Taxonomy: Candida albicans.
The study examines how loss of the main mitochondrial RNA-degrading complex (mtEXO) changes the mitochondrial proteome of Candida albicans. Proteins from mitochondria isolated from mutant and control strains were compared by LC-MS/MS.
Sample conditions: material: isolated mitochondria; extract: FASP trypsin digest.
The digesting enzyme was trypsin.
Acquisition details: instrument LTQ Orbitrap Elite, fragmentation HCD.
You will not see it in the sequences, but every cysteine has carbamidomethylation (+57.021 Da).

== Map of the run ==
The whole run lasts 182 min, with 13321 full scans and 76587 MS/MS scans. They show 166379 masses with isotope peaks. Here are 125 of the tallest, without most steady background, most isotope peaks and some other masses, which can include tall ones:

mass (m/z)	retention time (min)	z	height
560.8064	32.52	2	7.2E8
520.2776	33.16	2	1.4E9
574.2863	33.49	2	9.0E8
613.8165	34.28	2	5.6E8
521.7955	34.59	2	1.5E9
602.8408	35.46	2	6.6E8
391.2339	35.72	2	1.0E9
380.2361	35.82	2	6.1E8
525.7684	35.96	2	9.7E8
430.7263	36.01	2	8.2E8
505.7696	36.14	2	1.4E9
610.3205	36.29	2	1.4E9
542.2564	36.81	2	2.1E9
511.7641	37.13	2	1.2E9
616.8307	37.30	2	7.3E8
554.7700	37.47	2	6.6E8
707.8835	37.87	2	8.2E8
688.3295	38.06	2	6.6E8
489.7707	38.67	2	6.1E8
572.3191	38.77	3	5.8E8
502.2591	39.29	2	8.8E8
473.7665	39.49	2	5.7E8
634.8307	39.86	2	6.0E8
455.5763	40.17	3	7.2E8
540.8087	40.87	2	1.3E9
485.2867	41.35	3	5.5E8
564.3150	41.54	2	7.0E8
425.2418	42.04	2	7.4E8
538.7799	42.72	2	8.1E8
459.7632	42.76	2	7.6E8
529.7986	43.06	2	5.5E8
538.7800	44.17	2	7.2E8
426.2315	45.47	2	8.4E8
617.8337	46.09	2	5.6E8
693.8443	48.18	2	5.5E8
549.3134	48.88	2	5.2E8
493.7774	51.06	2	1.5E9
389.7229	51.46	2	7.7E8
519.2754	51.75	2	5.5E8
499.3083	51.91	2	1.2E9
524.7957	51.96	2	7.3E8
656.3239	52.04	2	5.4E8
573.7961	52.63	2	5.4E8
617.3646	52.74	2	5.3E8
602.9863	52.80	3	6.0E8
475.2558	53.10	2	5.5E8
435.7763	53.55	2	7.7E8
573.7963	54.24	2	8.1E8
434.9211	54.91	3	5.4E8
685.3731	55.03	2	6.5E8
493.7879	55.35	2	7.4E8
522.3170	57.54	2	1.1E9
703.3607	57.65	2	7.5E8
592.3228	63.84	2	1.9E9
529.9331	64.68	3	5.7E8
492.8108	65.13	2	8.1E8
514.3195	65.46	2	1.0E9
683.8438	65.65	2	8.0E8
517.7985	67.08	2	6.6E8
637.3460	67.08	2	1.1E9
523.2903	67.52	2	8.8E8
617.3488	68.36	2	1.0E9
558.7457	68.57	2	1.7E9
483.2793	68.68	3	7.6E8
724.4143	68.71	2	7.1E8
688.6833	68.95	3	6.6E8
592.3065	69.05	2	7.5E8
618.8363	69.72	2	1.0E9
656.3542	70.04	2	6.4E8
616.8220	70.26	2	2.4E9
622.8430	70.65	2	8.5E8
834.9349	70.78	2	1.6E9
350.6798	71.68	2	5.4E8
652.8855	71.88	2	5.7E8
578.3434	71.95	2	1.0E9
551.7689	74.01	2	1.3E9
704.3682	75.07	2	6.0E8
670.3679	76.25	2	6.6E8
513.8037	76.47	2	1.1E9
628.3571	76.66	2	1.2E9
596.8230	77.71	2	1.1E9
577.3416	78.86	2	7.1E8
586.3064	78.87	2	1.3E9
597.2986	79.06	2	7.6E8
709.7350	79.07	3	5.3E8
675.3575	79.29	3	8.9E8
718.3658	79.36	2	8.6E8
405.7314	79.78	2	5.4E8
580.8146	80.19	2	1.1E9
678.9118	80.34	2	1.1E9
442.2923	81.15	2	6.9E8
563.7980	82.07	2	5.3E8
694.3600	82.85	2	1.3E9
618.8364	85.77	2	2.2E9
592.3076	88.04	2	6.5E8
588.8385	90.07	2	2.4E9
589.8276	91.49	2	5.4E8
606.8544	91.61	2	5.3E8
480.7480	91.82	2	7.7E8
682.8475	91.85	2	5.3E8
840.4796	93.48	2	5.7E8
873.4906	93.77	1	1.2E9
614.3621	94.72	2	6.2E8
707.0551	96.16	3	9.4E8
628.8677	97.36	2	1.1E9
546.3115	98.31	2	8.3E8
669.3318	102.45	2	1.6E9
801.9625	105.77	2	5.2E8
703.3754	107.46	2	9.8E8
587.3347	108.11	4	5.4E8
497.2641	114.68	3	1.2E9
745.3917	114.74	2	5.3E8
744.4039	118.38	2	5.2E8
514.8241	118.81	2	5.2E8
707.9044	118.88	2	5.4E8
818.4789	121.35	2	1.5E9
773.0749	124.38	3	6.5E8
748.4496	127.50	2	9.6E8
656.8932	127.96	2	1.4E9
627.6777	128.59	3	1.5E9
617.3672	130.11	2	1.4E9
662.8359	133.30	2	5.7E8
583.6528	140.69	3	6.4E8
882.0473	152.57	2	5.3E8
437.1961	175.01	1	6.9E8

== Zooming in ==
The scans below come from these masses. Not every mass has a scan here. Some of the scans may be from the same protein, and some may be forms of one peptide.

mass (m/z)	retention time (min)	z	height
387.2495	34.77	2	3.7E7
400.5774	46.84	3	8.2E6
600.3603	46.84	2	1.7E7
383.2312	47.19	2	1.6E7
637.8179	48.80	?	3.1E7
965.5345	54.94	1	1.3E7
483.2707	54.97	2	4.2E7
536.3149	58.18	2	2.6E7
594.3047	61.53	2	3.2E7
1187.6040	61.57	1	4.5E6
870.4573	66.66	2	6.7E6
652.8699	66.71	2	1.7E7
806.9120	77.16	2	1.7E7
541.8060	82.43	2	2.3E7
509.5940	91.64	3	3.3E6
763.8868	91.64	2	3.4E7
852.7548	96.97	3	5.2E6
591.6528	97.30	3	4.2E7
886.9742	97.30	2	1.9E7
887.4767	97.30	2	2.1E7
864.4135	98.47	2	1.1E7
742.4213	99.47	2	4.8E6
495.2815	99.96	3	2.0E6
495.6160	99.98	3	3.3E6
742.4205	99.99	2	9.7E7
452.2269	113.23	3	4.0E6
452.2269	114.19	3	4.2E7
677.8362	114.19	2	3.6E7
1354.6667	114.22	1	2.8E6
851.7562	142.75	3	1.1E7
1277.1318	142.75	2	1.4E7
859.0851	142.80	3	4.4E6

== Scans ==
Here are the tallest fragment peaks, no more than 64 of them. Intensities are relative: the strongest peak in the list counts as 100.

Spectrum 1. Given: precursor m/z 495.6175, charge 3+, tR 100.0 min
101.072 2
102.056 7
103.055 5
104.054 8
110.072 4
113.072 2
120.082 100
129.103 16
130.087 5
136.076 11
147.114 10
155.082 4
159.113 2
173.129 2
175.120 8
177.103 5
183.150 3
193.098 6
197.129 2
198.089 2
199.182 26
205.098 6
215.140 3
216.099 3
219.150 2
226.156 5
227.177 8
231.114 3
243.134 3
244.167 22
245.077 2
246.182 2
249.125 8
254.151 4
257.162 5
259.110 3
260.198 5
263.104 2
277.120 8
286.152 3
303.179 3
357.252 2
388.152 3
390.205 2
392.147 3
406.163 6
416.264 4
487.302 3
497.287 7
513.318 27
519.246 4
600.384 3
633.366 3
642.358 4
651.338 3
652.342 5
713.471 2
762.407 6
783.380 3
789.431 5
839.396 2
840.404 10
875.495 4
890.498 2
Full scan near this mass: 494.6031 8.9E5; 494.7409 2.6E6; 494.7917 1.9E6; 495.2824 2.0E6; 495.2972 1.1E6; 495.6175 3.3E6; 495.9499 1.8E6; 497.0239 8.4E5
Best candidate: LINTPGVFEPLQR picked at isotope +1
Match confidence: 99%
Protein: Large ribosomal subunit protein bL27m (MRP7, A0A1D8PRG0)
Ion assignments: 101.072 (immonium Q), 102.056 (immonium E), 120.082 (immonium F), 155.082 (int. PG), 175.120 (y1), 198.089 (int. NT-18), 199.182 (a2), 216.099 (int. NT), 227.177 (b2), 249.125 (int. FE-28), 254.151 (int. PGV), 257.162 (y4^2+), 259.110 (int. FE-18), 277.120 (int. FE), 286.152 (y2-17), 303.179 (y2), 416.264 (y3), 513.318 (y4), 642.358 (y5), 789.431 (y6)

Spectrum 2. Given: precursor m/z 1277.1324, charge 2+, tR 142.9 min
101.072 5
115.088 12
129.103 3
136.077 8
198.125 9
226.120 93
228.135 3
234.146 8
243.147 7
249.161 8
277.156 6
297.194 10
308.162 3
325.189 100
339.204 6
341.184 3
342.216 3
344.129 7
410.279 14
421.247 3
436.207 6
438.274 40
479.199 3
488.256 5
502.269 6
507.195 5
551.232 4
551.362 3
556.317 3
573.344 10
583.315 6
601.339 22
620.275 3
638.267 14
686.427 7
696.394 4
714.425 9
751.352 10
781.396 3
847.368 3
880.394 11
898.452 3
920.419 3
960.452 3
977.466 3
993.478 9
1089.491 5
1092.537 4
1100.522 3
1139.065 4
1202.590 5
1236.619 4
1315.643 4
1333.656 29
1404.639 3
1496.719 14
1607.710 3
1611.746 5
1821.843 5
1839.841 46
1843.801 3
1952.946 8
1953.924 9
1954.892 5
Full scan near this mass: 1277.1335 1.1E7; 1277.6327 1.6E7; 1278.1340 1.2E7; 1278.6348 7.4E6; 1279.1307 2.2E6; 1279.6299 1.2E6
Best candidate: YLPQVLPMDYPGSVIEISDSDSK
Match confidence: 99%
Protein: Large ribosomal subunit protein bL27m (MRP7, A0A1D8PRG0)
Ion assignments: 101.072 (immonium Q), 129.103 (y1-18), 136.077 (immonium Y), 234.146 (y2), 249.161 (a2), 277.156 (b2), 325.189 (int. PQV), 339.204 (int. LPQ), 341.184 (int. PGSV), 344.129 (int. PMD), 436.207 (y4), 438.274 (int. LPQV), 502.269 (b4), 507.195 (int. PMDY), 551.232 (y5), 573.344 (a5), 583.315 (int. PGSVIE), 601.339 (b5), 638.267 (y6), 686.427 (a6), 714.425 (b6), 751.352 (y7), 880.394 (y8), 920.419 (y17^2+), 993.478 (y9), 1139.065 (y21^2+), 1202.590 (b10-18), 1315.643 (y13-18), 1333.656 (y13), 1496.719 (y14), 1611.746 (y15), 1821.843 (y17-18), 1839.841 (y17), 1952.946 (y18)

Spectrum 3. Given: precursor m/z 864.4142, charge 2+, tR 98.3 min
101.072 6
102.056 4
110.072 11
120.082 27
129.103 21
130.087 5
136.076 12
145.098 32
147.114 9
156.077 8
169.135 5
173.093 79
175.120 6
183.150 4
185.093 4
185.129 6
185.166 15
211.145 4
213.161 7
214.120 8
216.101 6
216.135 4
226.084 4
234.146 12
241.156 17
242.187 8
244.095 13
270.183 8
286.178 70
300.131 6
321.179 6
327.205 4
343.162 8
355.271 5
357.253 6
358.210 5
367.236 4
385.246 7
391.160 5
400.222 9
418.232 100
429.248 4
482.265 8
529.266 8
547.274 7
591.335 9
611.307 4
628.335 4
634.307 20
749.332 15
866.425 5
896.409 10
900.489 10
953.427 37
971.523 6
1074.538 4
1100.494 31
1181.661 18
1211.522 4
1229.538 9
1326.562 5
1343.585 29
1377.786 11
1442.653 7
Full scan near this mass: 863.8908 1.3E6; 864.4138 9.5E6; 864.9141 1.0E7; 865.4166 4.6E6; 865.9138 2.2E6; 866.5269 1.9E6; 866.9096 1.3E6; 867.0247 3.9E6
Best candidate: TALVNEFGFDSEPSSK
Match confidence: 99%
Protein: Large ribosomal subunit protein bL27m (MRP7, A0A1D8PRG0)
Ion assignments: 102.056 (immonium E), 120.082 (immonium F), 129.103 (y1-18), 130.087 (y1-17), 145.098 (a2), 147.114 (y1), 173.093 (b2), 185.093 (int. PS), 185.129 (int. AL), 185.166 (int. LV-28), 213.161 (int. LV), 214.120 (int. VN), 216.101 (int. NE-28), 216.135 (y2-18), 226.084 (int. NE-18), 234.146 (y2), 244.095 (int. NE), 286.178 (b3), 321.179 (y3), 327.205 (int. LVN), 343.162 (int. VNE), 357.253 (a4), 367.236 (b4-18), 385.246 (b4), 400.222 (y4-18), 418.232 (y4), 482.265 (b5-17), 529.266 (y5-18), 547.274 (y5), 611.307 (b6-17), 628.335 (b6), 634.307 (y6), 749.332 (y7), 896.409 (y8), 953.427 (y9), 1100.494 (y10), 1211.522 (y11-18), 1229.538 (y11), 1326.562 (y12-17), 1343.585 (y12), 1442.653 (y13)

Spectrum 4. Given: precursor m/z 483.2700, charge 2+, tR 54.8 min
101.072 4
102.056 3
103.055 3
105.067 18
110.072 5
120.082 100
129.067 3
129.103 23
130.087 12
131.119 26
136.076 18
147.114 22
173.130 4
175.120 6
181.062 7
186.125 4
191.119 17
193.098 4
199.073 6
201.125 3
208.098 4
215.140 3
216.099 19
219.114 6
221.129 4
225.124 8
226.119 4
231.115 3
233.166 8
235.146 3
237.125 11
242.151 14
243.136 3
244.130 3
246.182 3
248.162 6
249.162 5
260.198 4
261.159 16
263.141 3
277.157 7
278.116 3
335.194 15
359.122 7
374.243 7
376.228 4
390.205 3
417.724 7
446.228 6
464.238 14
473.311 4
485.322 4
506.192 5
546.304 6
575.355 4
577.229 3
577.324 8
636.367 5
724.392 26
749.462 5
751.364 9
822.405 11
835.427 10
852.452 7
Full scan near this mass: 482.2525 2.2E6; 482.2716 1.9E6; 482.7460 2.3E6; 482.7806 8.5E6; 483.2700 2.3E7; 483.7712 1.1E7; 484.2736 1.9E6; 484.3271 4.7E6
Best candidate: IQFIESTK
Match confidence: 99%
Protein: Large ribosomal subunit protein bL27m (MRP7, A0A1D8PRG0)
Ion assignments: 101.072 (immonium Q), 102.056 (immonium E), 120.082 (immonium F), 129.103 (y1-18), 130.087 (y1-17), 147.114 (y1), 215.140 (int. IE-28), 225.124 (b2-17), 242.151 (b2), 243.136 (int. IE), 248.162 (y2), 335.194 (y3), 390.205 (int. FIE), 417.724 (y7-18^2+), 446.228 (y4-18), 464.238 (y4), 577.324 (y5), 724.392 (y6), 835.427 (y7-17), 852.452 (y7)

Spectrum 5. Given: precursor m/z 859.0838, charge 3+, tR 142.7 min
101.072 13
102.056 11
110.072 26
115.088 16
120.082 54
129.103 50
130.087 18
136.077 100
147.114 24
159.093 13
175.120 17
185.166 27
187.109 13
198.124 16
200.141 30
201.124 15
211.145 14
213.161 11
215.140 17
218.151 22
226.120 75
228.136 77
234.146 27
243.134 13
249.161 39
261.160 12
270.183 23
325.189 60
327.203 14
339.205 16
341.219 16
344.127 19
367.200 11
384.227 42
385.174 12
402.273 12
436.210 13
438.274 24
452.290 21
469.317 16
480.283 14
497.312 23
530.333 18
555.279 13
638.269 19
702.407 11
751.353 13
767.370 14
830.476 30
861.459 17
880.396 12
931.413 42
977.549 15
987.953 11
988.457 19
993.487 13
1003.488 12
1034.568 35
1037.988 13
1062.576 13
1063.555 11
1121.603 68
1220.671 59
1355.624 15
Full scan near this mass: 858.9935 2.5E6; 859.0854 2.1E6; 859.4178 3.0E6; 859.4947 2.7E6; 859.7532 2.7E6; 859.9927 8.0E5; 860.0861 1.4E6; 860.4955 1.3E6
Best candidate: YLPQVLPMDYPGSVIEISDSDSK and a sodium ion in place of a proton (+21.982 Da), position not fixed by the fragments
Match confidence: 40%
Protein: Large ribosomal subunit protein bL27m (MRP7, A0A1D8PRG0), if the peptide is right
Ion assignments: 101.072 (immonium Q), 102.056 (immonium E), 129.103 (y1-18), 130.087 (y1-17), 136.077 (immonium Y), 147.114 (y1), 234.146 (y2), 249.161 (a2), 325.189 (int. PQV), 339.205 (int. LPQ), 341.219 (int. QVL), 436.210 (y4), 438.274 (int. LPQV), 638.269 (y6), 751.353 (y7), 880.396 (y8), 931.413 (y17^2+), 987.953 (y18^2+), 988.457 (y18^2+ isotope), 993.487 (y9)

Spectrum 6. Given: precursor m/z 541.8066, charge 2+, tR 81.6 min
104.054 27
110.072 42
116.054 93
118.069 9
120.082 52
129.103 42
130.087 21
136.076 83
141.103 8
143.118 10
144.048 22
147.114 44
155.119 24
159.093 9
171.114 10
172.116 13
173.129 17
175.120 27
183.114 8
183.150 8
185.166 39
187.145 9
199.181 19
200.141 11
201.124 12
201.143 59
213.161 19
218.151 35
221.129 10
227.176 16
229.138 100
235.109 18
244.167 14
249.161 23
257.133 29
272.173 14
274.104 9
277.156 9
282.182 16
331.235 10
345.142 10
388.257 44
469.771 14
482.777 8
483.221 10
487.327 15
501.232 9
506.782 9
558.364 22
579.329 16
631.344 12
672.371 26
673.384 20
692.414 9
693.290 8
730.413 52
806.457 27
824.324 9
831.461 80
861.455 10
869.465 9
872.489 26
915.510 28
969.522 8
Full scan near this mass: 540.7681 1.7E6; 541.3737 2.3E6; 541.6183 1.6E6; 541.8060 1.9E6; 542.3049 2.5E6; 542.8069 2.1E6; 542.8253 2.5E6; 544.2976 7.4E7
Best candidate: LYNIYQLR
Match confidence: 90%
Protein: Large ribosomal subunit protein bL27m (MRP7, A0A1D8PRG0)
Ion assignments: 136.076 (immonium Y), 175.120 (y1), 249.161 (a2), 277.156 (b2), 579.329 (y4), 692.414 (y5), 806.457 (y6), 969.522 (y7)

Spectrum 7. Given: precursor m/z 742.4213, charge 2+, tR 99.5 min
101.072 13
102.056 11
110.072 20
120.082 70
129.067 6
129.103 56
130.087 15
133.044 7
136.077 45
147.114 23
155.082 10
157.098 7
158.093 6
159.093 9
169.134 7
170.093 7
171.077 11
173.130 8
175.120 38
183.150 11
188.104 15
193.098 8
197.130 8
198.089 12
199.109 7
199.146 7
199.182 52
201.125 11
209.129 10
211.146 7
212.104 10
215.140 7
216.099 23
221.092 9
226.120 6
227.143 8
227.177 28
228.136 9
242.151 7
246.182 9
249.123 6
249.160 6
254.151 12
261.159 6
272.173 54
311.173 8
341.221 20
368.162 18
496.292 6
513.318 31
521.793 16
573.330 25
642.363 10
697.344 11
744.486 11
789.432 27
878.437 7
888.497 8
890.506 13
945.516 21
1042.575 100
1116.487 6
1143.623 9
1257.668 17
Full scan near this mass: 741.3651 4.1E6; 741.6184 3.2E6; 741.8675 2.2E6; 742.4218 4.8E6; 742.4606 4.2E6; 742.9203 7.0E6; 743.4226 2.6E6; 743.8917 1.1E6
Best candidate: LINTPGVFEPLQR
Match confidence: 99%
Protein: Large ribosomal subunit protein bL27m (MRP7, A0A1D8PRG0)
Ion assignments: 101.072 (immonium Q), 102.056 (immonium E), 120.082 (immonium F), 129.103 (int. GV-28), 155.082 (int. PG), 157.098 (int. GV), 158.093 (y1-17), 175.120 (y1), 183.150 (int. PL-28), 188.104 (int. NT-28), 198.089 (int. NT-18), 199.109 (int. TP), 199.182 (a2), 211.146 (int. PL), 216.099 (int. NT), 227.177 (b2), 228.136 (int. IN), 242.151 (int. LQ), 254.151 (int. PGV), 341.221 (b3), 496.292 (y4-17), 513.318 (y4), 521.793 (y9^2+), 642.363 (y5), 789.432 (y6), 888.497 (y7), 945.516 (y8), 1042.575 (y9), 1143.623 (y10), 1257.668 (y11)

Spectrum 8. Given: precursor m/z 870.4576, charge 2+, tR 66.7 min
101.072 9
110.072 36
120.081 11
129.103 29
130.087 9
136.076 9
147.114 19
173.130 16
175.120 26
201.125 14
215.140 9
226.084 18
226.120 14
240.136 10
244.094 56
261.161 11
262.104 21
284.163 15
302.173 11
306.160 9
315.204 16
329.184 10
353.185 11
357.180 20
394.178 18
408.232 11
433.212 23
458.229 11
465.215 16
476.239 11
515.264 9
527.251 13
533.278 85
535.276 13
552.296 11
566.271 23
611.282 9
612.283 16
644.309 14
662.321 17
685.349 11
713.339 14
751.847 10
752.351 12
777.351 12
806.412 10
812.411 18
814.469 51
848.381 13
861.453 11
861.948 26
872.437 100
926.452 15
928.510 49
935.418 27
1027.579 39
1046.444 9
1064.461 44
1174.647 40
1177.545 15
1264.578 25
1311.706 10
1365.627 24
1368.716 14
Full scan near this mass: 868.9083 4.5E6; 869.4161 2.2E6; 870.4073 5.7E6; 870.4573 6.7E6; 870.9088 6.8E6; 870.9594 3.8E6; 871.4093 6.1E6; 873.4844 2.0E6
Best candidate: KNEGHFVNPGQIIMR
Match confidence: 99%
Protein: Large ribosomal subunit protein bL27m (MRP7, A0A1D8PRG0)
Ion assignments: 101.072 (immonium Q), 110.072 (immonium H), 120.081 (immonium F), 175.120 (y1), 226.120 (b2-17), 306.160 (y2), 566.271 (b5), 685.349 (a6), 713.339 (b6), 806.412 (y14^2+), 812.411 (b7), 814.469 (y7), 861.453 (p-18^2+), 861.948 (p-17^2+), 926.452 (b8), 928.510 (y8), 1027.579 (y9), 1174.647 (y10), 1311.706 (y11), 1368.716 (y12)
Probably co-isolated: SSSITSIESADEPGTMK/2 at m/z 870.41, with 147.114 (y1), 262.104 (b3), 476.239 (b5), 533.278 (y5), 662.321 (y6), 777.351 (y7), 848.381 (y8), 935.418 (y9), 1064.461 (y10), 1177.545 (y11), 1264.578 (y12), 1365.627 (y13)

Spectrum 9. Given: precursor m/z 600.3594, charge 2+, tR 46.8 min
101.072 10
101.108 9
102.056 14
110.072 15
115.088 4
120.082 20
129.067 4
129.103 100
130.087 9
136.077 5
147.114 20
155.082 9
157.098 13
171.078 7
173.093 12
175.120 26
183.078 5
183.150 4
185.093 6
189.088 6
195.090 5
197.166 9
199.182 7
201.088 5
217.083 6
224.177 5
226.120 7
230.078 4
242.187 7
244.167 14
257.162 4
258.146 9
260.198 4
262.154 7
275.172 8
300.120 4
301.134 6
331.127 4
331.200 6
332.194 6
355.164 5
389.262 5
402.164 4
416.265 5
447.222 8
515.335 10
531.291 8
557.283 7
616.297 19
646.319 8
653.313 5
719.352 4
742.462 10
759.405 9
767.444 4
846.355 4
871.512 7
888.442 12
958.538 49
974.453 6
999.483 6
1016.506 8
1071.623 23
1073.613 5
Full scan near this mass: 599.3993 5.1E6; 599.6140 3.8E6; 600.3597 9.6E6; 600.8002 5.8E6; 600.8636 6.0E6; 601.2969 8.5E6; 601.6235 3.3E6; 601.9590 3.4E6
Best candidate: KLSENIVIQR
Match confidence: 99%
Protein: Large ribosomal subunit protein bL27m (MRP7, A0A1D8PRG0)
Ion assignments: 101.072 (immonium Q), 101.108 (a1), 102.056 (immonium E), 175.120 (y1), 224.177 (b2-18), 242.187 (b2), 331.127 (int. SEN), 416.265 (y3), 515.335 (y4), 742.462 (y6), 871.512 (y7), 958.538 (y8), 1071.623 (y9)

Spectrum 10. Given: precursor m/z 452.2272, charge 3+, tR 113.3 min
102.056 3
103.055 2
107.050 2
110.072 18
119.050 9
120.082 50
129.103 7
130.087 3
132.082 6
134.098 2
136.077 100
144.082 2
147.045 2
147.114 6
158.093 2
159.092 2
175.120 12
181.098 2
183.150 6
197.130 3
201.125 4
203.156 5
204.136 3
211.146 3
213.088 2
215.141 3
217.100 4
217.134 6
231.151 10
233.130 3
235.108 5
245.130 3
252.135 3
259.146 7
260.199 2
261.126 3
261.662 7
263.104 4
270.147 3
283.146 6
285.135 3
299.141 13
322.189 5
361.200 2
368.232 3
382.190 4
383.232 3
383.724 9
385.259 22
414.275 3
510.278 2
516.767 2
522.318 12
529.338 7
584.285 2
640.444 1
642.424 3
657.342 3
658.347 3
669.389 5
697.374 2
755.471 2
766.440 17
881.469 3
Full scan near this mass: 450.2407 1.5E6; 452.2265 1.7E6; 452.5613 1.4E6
Best candidate: YYFDPFHPLR
Match confidence: 99%
Protein: Large ribosomal subunit protein bL27m (MRP7, A0A1D8PRG0)
Ion assignments: 110.072 (immonium H), 120.082 (immonium F), 136.077 (immonium Y), 158.093 (y1-17), 175.120 (y1), 183.150 (int. PL-28), 211.146 (int. PL), 213.088 (int. DP), 217.134 (int. PF-28), 235.108 (int. FD-28), 245.130 (int. PF), 261.662 (y4^2+), 263.104 (int. FD), 285.135 (int. FH), 299.141 (a2), 368.232 (y3-17), 382.190 (int. PFH), 383.724 (y6^2+), 385.259 (y3), 522.318 (y4), 669.389 (y5), 766.440 (y6), 881.469 (y7)

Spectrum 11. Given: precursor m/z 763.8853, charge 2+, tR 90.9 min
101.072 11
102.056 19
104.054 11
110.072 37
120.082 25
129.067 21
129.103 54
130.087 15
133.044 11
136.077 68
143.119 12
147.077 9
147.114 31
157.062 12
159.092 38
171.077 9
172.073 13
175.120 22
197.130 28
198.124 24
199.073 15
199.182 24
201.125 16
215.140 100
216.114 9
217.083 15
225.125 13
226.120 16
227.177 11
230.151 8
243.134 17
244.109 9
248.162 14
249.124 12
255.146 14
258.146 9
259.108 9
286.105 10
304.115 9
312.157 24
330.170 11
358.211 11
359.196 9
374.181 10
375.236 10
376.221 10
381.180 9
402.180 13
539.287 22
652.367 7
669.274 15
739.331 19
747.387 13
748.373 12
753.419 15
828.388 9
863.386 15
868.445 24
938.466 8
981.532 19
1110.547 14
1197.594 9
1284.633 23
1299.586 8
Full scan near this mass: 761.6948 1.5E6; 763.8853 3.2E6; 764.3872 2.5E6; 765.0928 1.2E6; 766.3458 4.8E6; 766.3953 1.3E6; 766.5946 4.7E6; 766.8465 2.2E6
Best candidate: EISSELDTLYQTK
Match confidence: 99%
Protein: Large ribosomal subunit protein bL27m (MRP7, A0A1D8PRG0)
Ion assignments: 101.072 (immonium Q), 102.056 (a1), 129.103 (y1-18), 130.087 (y1-17), 136.077 (immonium Y), 147.114 (y1), 199.073 (int. SE-18), 201.125 (int. IS), 215.140 (a2), 217.083 (int. SE), 225.125 (b2-18), 230.151 (y2-18), 243.134 (b2), 248.162 (y2), 286.105 (int. SSE-18), 304.115 (int. SSE), 312.157 (b3-18), 330.170 (b3), 358.211 (y3-18), 359.196 (y3-17), 376.221 (y3), 539.287 (y4), 652.367 (y5), 753.419 (y6), 868.445 (y7), 981.532 (y8), 1197.594 (y10), 1284.633 (y11)

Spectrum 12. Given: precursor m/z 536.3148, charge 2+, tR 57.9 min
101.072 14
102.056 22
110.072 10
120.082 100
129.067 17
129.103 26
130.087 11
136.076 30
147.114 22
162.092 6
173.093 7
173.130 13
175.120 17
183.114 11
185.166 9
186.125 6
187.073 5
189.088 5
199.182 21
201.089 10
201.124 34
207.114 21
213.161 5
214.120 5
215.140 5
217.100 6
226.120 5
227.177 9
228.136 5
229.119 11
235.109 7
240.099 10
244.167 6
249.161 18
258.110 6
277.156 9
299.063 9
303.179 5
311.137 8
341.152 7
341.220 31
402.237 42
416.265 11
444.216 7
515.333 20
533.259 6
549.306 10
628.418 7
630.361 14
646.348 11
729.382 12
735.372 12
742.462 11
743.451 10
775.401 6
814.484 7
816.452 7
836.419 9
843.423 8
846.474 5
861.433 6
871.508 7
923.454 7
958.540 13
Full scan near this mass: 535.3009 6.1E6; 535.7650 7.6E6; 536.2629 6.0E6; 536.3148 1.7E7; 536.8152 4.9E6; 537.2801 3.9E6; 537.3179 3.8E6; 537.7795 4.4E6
Relative to scan 9, this peptide measures about 128.09 Da lighter. The peaks in common include scan 9's y1, y3, y4, y6, y7 and y8.
Best candidate: LSENIVIQR
Match confidence: 99%
Protein: Large ribosomal subunit protein bL27m (MRP7, A0A1D8PRG0)
Ion assignments: 101.072 (immonium Q), 102.056 (immonium E), 173.130 (a2), 175.120 (y1), 183.114 (b2-18), 201.124 (b2), 303.179 (y2), 416.265 (y3), 444.216 (b4), 515.333 (y4), 628.418 (y5), 742.462 (y6), 871.508 (y7), 958.540 (y8)
Probably co-isolated: FSTGEFPGTK/2 at m/z 535.76, with 147.114 (y1), 235.109 (b2), 402.237 (y4), 549.306 (y5), 735.372 (y7), 836.419 (y8), 923.454 (y9)

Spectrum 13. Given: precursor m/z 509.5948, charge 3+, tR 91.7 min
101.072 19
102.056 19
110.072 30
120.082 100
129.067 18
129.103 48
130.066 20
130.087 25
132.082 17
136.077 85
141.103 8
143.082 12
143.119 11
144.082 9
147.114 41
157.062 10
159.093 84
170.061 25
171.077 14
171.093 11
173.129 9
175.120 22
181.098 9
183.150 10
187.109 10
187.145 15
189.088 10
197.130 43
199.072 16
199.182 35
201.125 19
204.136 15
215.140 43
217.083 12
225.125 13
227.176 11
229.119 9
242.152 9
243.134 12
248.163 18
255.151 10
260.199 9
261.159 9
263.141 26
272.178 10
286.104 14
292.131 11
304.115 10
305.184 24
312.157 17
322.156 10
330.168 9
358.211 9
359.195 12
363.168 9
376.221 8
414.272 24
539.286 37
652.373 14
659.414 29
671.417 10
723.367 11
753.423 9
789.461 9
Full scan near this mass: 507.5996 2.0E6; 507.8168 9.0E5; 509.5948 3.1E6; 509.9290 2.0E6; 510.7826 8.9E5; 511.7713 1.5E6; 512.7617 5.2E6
Same neutral mass as scan 11, in a different charge state. Shared peaks include that scan's b2, b3, y1, y2, y3, y4, y5 and y6.
Best candidate: EISSELDTLYQTK
Match confidence: 99%
Protein: Large ribosomal subunit protein bL27m (MRP7, A0A1D8PRG0)
Ion assignments: 101.072 (immonium Q), 102.056 (a1), 129.103 (y1-18), 130.087 (y1-17), 136.077 (immonium Y), 147.114 (y1), 215.140 (a2), 225.125 (b2-18), 243.134 (b2), 248.163 (y2), 286.104 (int. SSE-18), 304.115 (int. SSE), 312.157 (b3-18), 330.168 (b3), 358.211 (y3-18), 359.195 (y3-17), 376.221 (y3), 539.286 (y4), 652.373 (y5), 753.423 (y6)

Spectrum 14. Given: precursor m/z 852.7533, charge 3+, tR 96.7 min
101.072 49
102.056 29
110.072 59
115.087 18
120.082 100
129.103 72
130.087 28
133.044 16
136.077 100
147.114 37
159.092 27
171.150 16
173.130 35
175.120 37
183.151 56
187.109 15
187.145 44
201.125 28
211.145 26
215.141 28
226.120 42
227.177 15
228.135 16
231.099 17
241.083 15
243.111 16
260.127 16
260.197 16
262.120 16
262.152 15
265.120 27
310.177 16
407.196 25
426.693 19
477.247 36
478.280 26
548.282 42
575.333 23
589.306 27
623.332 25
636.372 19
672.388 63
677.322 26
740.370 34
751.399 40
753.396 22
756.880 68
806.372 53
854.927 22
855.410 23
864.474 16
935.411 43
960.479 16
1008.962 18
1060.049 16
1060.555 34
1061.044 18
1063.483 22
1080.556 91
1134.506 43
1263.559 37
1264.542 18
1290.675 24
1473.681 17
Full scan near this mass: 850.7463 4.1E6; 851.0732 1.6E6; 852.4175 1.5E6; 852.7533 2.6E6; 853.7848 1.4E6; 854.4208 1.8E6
Best candidate: RFGYVQITDPIEAQEEEASQSR picked at isotope +3
Match confidence: 99%
Protein: Large ribosomal subunit protein bL27m (MRP7, A0A1D8PRG0)
Ion assignments: 101.072 (immonium Q), 102.056 (immonium E), 120.082 (immonium F), 136.077 (immonium Y), 175.120 (y1), 262.152 (y2), 477.247 (y4), 548.282 (y5), 589.306 (b10^2+), 623.332 (b5), 677.322 (y6), 751.399 (b6), 806.372 (y7), 864.474 (b7), 935.411 (y8), 1063.483 (y9), 1080.556 (b9), 1134.506 (y10), 1263.559 (y11), 1290.675 (b11), 1473.681 (y13)

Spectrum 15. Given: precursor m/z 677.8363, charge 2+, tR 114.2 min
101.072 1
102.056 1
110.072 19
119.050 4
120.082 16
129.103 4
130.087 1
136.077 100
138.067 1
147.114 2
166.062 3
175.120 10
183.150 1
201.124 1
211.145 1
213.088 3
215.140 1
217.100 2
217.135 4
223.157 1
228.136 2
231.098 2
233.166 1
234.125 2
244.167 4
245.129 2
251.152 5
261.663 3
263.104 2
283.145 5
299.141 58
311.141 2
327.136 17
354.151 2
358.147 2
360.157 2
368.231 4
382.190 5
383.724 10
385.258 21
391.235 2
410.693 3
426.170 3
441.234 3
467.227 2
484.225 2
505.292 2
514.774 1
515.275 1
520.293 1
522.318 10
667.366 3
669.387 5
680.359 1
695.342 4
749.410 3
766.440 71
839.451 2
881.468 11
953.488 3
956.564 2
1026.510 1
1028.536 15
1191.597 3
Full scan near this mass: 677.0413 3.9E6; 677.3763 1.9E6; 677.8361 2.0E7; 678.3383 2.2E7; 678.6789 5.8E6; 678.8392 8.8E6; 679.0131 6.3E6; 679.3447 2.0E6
Same neutral mass as scan 10, in a different charge state. Shared peaks include that scan's y1, y3, y4, y5, y6, y6^2+ and y7.
Best candidate: YYFDPFHPLR
Match confidence: 99%
Protein: Large ribosomal subunit protein bL27m (MRP7, A0A1D8PRG0)
Ion assignments: 110.072 (immonium H), 120.082 (immonium F), 136.077 (immonium Y), 175.120 (y1), 183.150 (int. PL-28), 211.145 (int. PL), 213.088 (int. DP), 217.135 (int. PF-28), 245.129 (int. PF), 263.104 (int. FD), 283.145 (int. YF-28), 299.141 (a2), 311.141 (int. YF), 327.136 (b2), 360.157 (int. FDP), 368.231 (y3-17), 382.190 (int. PFH), 383.724 (y6^2+), 385.258 (y3), 426.170 (int. YFD), 441.234 (y7^2+), 505.292 (y4-17), 514.774 (y8^2+), 515.275 (y8^2+ isotope), 522.318 (y4), 669.387 (y5), 749.410 (y6-17), 766.440 (y6), 881.468 (y7), 1028.536 (y8), 1191.597 (y9)

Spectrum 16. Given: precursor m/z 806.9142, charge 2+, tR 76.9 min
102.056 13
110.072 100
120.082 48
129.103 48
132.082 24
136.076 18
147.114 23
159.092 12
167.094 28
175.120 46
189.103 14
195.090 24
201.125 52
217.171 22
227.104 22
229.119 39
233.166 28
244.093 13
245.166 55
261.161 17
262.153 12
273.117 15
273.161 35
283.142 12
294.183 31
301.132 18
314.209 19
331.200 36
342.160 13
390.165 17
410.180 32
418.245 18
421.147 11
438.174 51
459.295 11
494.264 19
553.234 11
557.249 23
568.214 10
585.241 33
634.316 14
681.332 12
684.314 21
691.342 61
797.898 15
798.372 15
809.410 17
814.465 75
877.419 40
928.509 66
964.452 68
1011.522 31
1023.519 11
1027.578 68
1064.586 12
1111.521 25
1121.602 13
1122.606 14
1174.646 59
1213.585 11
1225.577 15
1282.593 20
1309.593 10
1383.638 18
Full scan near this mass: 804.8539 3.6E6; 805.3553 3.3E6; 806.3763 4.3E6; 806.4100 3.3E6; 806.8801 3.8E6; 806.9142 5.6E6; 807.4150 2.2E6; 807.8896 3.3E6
Best candidate: NEGHFVNPGQIIMR picked at isotope +1
Match confidence: 90%
Protein: Large ribosomal subunit protein bL27m (MRP7, A0A1D8PRG0)
Ion assignments: 102.056 (immonium E), 110.072 (immonium H), 120.082 (immonium F), 175.120 (y1), 244.093 (b2), 283.142 (int. PGQ), 342.160 (int. GHF), 410.180 (a4), 421.147 (b4-17), 438.174 (b4), 557.249 (a5), 568.214 (b5-17), 585.241 (b5), 684.314 (b6), 797.898 (p-17^2+), 814.465 (y7), 928.509 (y8), 1027.578 (y9), 1174.646 (y10)

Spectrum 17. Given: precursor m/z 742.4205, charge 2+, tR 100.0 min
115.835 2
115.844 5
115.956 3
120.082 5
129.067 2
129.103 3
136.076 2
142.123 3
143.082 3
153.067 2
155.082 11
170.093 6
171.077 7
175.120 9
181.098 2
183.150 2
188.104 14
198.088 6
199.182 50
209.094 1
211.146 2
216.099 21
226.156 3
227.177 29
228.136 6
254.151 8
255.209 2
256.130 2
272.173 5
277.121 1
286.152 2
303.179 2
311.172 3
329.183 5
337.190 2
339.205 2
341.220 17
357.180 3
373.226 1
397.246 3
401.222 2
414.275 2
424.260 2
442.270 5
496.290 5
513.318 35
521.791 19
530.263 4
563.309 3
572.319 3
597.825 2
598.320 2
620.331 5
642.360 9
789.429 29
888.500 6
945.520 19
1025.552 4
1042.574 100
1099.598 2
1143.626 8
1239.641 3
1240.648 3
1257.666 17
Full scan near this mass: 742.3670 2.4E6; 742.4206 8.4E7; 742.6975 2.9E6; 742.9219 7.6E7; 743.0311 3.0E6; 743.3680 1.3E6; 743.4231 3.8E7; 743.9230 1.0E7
Same precursor as scan 7. The peaks in common include that scan's y5, y6, y7, y8, y9, y9^2+, y10 and y11.
Best candidate: LINTPGVFEPLQR
Match confidence: 99%
Protein: Large ribosomal subunit protein bL27m (MRP7, A0A1D8PRG0)
Ion assignments: 120.082 (immonium F), 155.082 (int. PG), 175.120 (y1), 183.150 (int. PL-28), 188.104 (int. NT-28), 198.088 (int. NT-18), 199.182 (a2), 211.146 (int. PL), 216.099 (int. NT), 227.177 (b2), 228.136 (int. IN), 254.151 (int. PGV), 256.130 (int. TPG), 277.121 (int. FE), 286.152 (y2-17), 303.179 (y2), 311.172 (int. INT-18), 329.183 (int. INT), 339.205 (int. PLQ), 341.220 (b3), 401.222 (int. PGVF), 414.275 (a4), 424.260 (b4-18), 442.270 (b4), 496.290 (y4-17), 513.318 (y4), 521.791 (y9^2+), 530.263 (int. PGVFE), 563.309 (y10-18^2+), 572.319 (y10^2+), 620.331 (y11-18^2+), 642.360 (y5), 789.429 (y6), 888.500 (y7), 945.520 (y8), 1025.552 (y9-17), 1042.574 (y9), 1143.626 (y10), 1240.648 (y11-17), 1257.666 (y11)

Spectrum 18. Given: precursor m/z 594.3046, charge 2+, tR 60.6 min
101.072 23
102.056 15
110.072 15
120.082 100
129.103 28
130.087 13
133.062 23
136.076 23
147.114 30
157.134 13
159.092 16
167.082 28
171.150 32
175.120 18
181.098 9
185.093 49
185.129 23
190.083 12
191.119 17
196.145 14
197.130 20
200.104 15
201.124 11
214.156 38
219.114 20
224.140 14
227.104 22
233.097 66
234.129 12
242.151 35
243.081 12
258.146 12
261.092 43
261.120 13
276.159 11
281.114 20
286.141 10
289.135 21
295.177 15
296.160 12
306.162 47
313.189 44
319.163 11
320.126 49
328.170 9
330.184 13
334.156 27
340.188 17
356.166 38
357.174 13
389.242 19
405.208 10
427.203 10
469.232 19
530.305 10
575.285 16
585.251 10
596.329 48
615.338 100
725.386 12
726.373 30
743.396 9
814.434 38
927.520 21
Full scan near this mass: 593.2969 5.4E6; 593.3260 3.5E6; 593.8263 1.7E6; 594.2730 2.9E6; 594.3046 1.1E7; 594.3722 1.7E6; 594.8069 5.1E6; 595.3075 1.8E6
Best candidate: EMLAQPELEK
Match confidence: 99%
Protein: Large ribosomal subunit protein bL27m (MRP7, A0A1D8PRG0)
Ion assignments: 101.072 (immonium Q), 102.056 (a1), 129.103 (y1-18), 130.087 (y1-17), 147.114 (y1), 233.097 (a2), 243.081 (b2-18), 258.146 (y2-18), 261.092 (b2), 276.159 (y2), 313.189 (int. LAQ), 340.188 (int. PEL), 356.166 (b3-18), 389.242 (y3), 427.203 (b4-18), 469.232 (int. PELE), 615.338 (y5), 725.386 (y6-18), 726.373 (y6-17), 743.396 (y6), 814.434 (y7), 927.520 (y8)

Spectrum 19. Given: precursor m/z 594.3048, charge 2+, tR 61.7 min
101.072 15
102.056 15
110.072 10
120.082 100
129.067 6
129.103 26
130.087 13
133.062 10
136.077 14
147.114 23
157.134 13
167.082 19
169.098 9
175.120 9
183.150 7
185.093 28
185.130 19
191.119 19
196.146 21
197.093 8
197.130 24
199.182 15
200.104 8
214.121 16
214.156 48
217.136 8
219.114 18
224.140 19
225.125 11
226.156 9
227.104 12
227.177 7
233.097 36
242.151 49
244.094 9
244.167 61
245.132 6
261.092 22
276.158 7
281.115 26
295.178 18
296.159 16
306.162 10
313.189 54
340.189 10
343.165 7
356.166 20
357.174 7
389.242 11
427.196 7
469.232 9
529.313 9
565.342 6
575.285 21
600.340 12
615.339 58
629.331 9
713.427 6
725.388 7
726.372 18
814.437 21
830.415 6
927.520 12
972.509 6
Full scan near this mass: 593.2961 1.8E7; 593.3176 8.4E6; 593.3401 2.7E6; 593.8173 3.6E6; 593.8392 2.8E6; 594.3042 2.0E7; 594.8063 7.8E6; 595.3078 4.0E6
The same precursor as scan 18. The peaks in common include that scan's b2, y1, y2, y3, y5, y7 and y8.
Best candidate: EMLAQPELEK
Match confidence: 99%
Protein: Large ribosomal subunit protein bL27m (MRP7, A0A1D8PRG0)
Ion assignments: 101.072 (immonium Q), 102.056 (a1), 129.103 (y1-18), 130.087 (y1-17), 147.114 (y1), 233.097 (a2), 261.092 (b2), 276.158 (y2), 313.189 (int. LAQ), 340.189 (int. PEL), 356.166 (b3-18), 389.242 (y3), 469.232 (int. PELE), 615.339 (y5), 725.388 (y6-18), 726.372 (y6-17), 814.437 (y7), 927.520 (y8)

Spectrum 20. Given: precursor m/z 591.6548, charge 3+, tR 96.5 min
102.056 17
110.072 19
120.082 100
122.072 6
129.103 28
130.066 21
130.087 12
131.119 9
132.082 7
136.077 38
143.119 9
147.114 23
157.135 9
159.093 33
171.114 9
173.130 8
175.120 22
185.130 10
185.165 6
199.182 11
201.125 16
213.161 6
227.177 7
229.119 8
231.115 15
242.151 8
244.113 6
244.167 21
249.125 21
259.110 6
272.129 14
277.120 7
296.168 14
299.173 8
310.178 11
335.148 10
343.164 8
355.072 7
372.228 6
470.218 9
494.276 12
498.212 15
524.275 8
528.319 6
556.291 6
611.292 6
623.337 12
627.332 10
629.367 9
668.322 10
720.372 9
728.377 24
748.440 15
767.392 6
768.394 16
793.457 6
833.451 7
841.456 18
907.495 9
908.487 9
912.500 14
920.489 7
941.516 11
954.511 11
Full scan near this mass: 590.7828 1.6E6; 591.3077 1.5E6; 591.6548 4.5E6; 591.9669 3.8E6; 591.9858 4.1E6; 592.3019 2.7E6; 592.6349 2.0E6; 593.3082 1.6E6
Best candidate: IGVDHTIFAVEPGYVR
Match confidence: 90%
Protein: Large ribosomal subunit protein bL27m (MRP7, A0A1D8PRG0)
Ion assignments: 102.056 (immonium E), 110.072 (immonium H), 120.082 (immonium F), 136.077 (immonium Y), 143.119 (a2), 171.114 (b2), 175.120 (y1), 296.168 (y5^2+), 494.276 (y4), 720.372 (y6), 954.511 (b9)

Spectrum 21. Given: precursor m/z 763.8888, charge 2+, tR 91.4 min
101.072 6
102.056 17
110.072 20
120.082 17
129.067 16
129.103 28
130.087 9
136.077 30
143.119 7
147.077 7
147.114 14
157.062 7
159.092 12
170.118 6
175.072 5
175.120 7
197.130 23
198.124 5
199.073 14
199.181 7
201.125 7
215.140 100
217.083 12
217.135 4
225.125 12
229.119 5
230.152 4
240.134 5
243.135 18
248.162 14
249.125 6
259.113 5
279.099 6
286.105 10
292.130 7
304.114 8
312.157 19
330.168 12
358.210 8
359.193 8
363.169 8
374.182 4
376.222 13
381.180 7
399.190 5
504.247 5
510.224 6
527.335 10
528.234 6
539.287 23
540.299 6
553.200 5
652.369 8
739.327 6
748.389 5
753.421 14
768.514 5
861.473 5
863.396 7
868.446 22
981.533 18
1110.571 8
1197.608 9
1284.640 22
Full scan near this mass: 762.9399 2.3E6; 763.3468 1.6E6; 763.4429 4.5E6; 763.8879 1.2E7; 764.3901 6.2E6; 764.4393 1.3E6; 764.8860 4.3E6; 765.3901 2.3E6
Same neutral mass as scan 13, in a different charge state and at about the same time. Recurring here: that scan's b2, b3, y1, y2, y3, y4, y5 and y6.
Best candidate: EISSELDTLYQTK
Match confidence: 99%
Protein: Large ribosomal subunit protein bL27m (MRP7, A0A1D8PRG0)
Ion assignments: 101.072 (immonium Q), 102.056 (a1), 129.103 (y1-18), 130.087 (y1-17), 136.077 (immonium Y), 147.077 (int. SS-28), 147.114 (y1), 157.062 (int. SS-18), 175.072 (int. SS), 199.073 (int. SE-18), 201.125 (int. IS), 215.140 (a2), 217.083 (int. SE), 225.125 (b2-18), 229.119 (int. LD), 230.152 (y2-18), 243.135 (b2), 248.162 (y2), 286.105 (int. SSE-18), 292.130 (int. YQ), 304.114 (int. SSE), 312.157 (b3-18), 330.168 (b3), 358.210 (y3-18), 359.193 (y3-17), 376.222 (y3), 399.190 (b4-18), 528.234 (b5-18), 539.287 (y4), 652.369 (y5), 753.421 (y6), 868.446 (y7), 981.533 (y8), 1110.571 (y9), 1197.608 (y10), 1284.640 (y11)

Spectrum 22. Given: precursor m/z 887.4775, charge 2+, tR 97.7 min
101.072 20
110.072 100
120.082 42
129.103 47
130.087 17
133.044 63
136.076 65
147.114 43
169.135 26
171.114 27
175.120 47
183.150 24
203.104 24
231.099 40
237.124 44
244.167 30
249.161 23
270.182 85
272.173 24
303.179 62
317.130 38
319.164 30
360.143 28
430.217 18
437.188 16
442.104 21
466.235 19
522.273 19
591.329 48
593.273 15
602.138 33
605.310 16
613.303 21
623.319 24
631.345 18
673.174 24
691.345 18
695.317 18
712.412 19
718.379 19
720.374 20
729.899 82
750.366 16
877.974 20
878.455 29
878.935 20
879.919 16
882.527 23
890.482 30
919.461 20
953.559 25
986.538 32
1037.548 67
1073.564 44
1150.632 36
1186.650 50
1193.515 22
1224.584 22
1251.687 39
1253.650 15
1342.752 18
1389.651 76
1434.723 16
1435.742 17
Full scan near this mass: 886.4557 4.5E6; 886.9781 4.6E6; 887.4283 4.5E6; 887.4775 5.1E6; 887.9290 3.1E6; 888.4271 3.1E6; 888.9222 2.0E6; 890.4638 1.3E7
Best candidate: IGVDHTIFAVEPGYVR picked at isotope +1
Match confidence: 99%
Protein: Large ribosomal subunit protein bL27m (MRP7, A0A1D8PRG0)
Ion assignments: 110.072 (immonium H), 120.082 (immonium F), 136.076 (immonium Y), 171.114 (b2), 175.120 (y1), 270.182 (b3), 522.273 (b5), 591.329 (y5), 605.310 (b6-18), 623.319 (b6), 720.374 (y6), 877.974 (p-18^2+), 878.455 (p-17^2+), 890.482 (y8), 1037.548 (y9), 1150.632 (y10), 1251.687 (y11)

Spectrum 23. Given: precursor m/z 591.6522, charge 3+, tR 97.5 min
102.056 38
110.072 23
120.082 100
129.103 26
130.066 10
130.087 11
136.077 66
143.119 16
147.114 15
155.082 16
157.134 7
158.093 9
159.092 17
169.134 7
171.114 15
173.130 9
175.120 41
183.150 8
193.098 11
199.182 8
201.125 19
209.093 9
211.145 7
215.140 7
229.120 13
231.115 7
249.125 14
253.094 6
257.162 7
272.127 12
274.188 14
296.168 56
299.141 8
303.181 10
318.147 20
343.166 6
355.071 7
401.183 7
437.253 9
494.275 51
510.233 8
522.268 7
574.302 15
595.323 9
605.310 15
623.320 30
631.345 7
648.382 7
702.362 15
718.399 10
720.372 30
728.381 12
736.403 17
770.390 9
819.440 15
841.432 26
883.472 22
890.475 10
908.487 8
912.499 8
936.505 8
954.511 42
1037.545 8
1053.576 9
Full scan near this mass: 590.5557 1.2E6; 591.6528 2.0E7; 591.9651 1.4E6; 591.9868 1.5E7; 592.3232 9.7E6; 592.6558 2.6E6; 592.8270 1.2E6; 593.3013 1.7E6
Same precursor as scan 20. The peaks in common include scan 20's b2, b9, y1, y4, y5^2+ and y6.
Best candidate: IGVDHTIFAVEPGYVR
Match confidence: 99%
Protein: Large ribosomal subunit protein bL27m (MRP7, A0A1D8PRG0)
Ion assignments: 102.056 (immonium E), 110.072 (immonium H), 120.082 (immonium F), 136.077 (immonium Y), 143.119 (a2), 155.082 (int. PG), 158.093 (y1-17), 171.114 (b2), 175.120 (y1), 201.125 (int. VE-28), 215.140 (int. TI), 229.120 (int. VE), 253.094 (int. DH), 257.162 (y2-17), 272.127 (int. GVD), 274.188 (y2), 296.168 (y5^2+), 318.147 (int. PGY), 437.253 (y3), 494.275 (y4), 522.268 (b5), 574.302 (y5-17), 595.323 (a6), 605.310 (b6-18), 623.320 (b6), 702.362 (y6-18), 720.372 (y6), 736.403 (b7), 819.440 (y7), 883.472 (b8), 890.475 (y8), 936.505 (b9-18), 954.511 (b9), 1037.545 (y9), 1053.576 (b10)

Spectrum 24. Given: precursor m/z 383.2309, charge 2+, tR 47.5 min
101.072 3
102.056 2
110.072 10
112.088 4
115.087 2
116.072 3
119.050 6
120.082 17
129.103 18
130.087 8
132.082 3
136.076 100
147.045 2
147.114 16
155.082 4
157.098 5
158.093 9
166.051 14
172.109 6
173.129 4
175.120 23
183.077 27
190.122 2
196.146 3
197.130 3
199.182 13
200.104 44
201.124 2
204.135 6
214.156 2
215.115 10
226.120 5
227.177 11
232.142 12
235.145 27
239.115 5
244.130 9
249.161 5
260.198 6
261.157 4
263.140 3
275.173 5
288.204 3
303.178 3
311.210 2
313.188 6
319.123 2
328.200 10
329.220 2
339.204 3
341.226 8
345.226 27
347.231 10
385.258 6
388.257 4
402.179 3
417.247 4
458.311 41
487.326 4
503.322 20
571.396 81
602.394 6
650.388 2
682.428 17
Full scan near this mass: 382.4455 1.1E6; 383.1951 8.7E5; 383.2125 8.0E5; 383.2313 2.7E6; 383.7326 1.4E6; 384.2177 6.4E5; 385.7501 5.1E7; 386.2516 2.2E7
Best candidate: YVGVSLK
Match confidence: 99%
Protein: Large ribosomal subunit protein bL27m (MRP7, A0A1D8PRG0)
Ion assignments: 129.103 (y1-18), 130.087 (y1-17), 136.076 (immonium Y), 147.114 (y1), 226.120 (int. GVS-18), 235.145 (a2), 244.130 (int. GVS), 260.198 (y2), 263.140 (b2), 329.220 (y3-18), 347.231 (y3), 503.322 (y5), 602.394 (y6)

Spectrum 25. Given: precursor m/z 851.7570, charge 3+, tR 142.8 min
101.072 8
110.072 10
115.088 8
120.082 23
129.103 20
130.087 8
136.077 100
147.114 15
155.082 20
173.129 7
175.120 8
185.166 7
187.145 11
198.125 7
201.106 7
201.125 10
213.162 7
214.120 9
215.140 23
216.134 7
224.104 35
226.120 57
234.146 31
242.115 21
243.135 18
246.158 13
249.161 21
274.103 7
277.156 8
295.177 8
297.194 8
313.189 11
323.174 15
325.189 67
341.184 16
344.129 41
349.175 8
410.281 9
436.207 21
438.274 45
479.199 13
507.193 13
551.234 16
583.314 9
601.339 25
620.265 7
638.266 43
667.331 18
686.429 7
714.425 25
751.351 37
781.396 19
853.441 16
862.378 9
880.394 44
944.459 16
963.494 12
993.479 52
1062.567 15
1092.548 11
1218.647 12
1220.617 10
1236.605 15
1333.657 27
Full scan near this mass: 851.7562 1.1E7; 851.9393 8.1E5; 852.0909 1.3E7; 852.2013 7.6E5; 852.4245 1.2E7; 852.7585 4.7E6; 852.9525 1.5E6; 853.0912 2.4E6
The same neutral mass as scan 2, at another charge and at about the same time. The peaks in common include scan 2's y2, y4, y5, y6, y7, y8, y9 and y13.
Best candidate: YLPQVLPMDYPGSVIEISDSDSK
Match confidence: 99%
Protein: Large ribosomal subunit protein bL27m (MRP7, A0A1D8PRG0)
Ion assignments: 101.072 (immonium Q), 129.103 (y1-18), 130.087 (y1-17), 136.077 (immonium Y), 147.114 (y1), 155.082 (int. PG), 173.129 (int. IS-28), 185.166 (int. VL-28), 198.125 (int. PQ-28), 201.125 (int. IS), 213.162 (int. VL), 215.140 (int. IE-28), 216.134 (y2-18), 224.104 (int. PGS-18), 226.120 (int. PQ), 234.146 (y2), 242.115 (int. PGS), 243.135 (int. IE), 249.161 (a2), 277.156 (b2), 325.189 (int. PQV), 341.184 (int. PGSV), 344.129 (int. PMD), 349.175 (y3), 436.207 (y4), 438.274 (int. LPQV), 507.193 (int. PMDY), 551.234 (y5), 583.314 (int. PGSVIE), 601.339 (b5), 638.266 (y6), 667.331 (y13^2+), 686.429 (a6), 714.425 (b6), 751.351 (y7), 862.378 (y8-18), 880.394 (y8), 993.479 (y9), 1092.548 (y10), 1220.617 (b10), 1236.605 (y12), 1333.657 (y13)

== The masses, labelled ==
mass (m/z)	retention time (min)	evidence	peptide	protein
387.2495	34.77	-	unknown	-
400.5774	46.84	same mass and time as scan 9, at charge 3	KLSENIVIQR	MRP7
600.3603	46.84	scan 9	KLSENIVIQR	MRP7
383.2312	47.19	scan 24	YVGVSLK	MRP7
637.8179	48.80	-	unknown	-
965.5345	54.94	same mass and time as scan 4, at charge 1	IQFIESTK	MRP7
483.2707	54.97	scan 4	IQFIESTK	MRP7
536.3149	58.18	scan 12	LSENIVIQR	MRP7
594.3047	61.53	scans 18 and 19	EMLAQPELEK	MRP7
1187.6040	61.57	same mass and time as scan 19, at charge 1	EMLAQPELEK	MRP7
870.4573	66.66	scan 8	KNEGHFVNPGQIIMR	MRP7
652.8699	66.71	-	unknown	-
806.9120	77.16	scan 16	NEGHFVNPGQIIMR picked at isotope +1	MRP7
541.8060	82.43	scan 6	LYNIYQLR	MRP7
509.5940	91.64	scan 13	EISSELDTLYQTK	MRP7
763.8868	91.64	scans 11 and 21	EISSELDTLYQTK	MRP7
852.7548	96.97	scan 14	RFGYVQITDPIEAQEEEASQSR picked at isotope +3	MRP7
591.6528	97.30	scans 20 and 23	IGVDHTIFAVEPGYVR	MRP7
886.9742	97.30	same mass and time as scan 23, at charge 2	IGVDHTIFAVEPGYVR	MRP7
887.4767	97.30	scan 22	IGVDHTIFAVEPGYVR picked at isotope +1	MRP7
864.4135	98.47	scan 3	TALVNEFGFDSEPSSK	MRP7
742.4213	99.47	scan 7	LINTPGVFEPLQR	MRP7
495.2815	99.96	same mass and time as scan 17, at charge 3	LINTPGVFEPLQR	MRP7
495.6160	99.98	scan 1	LINTPGVFEPLQR picked at isotope +1	MRP7
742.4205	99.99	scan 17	LINTPGVFEPLQR	MRP7
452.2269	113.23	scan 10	YYFDPFHPLR	MRP7
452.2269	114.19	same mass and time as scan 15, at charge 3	YYFDPFHPLR	MRP7
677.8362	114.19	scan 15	YYFDPFHPLR	MRP7
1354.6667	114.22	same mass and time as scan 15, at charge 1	YYFDPFHPLR	MRP7
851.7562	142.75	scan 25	YLPQVLPMDYPGSVIEISDSDSK	MRP7
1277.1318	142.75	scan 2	YLPQVLPMDYPGSVIEISDSDSK	MRP7
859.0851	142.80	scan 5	YLPQVLPMDYPGSVIEISDSDSK and a sodium ion in place of a proton (+21.982 Da), position not fixed by the fragments (only a guess)	MRP7, if the peptide is right

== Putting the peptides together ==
- Scans 1, 2, 3, 4, 6, 7, 8, 9, 10, 11, 12, 13, 14, 15, 16, 17, 18, 19, 20, 21, 22, 23, 24 and 25: 15 peptides of Large ribosomal subunit protein bL27m (MRP7, A0A1D8PRG0). These scans cover residues 55-69, 83-108, 110-116, 132-153, 155-164, 174-197, 206-213, 287-299, 312-324, 331-353 and 358-367 of its 389 residues. Scan 5 may belong here too.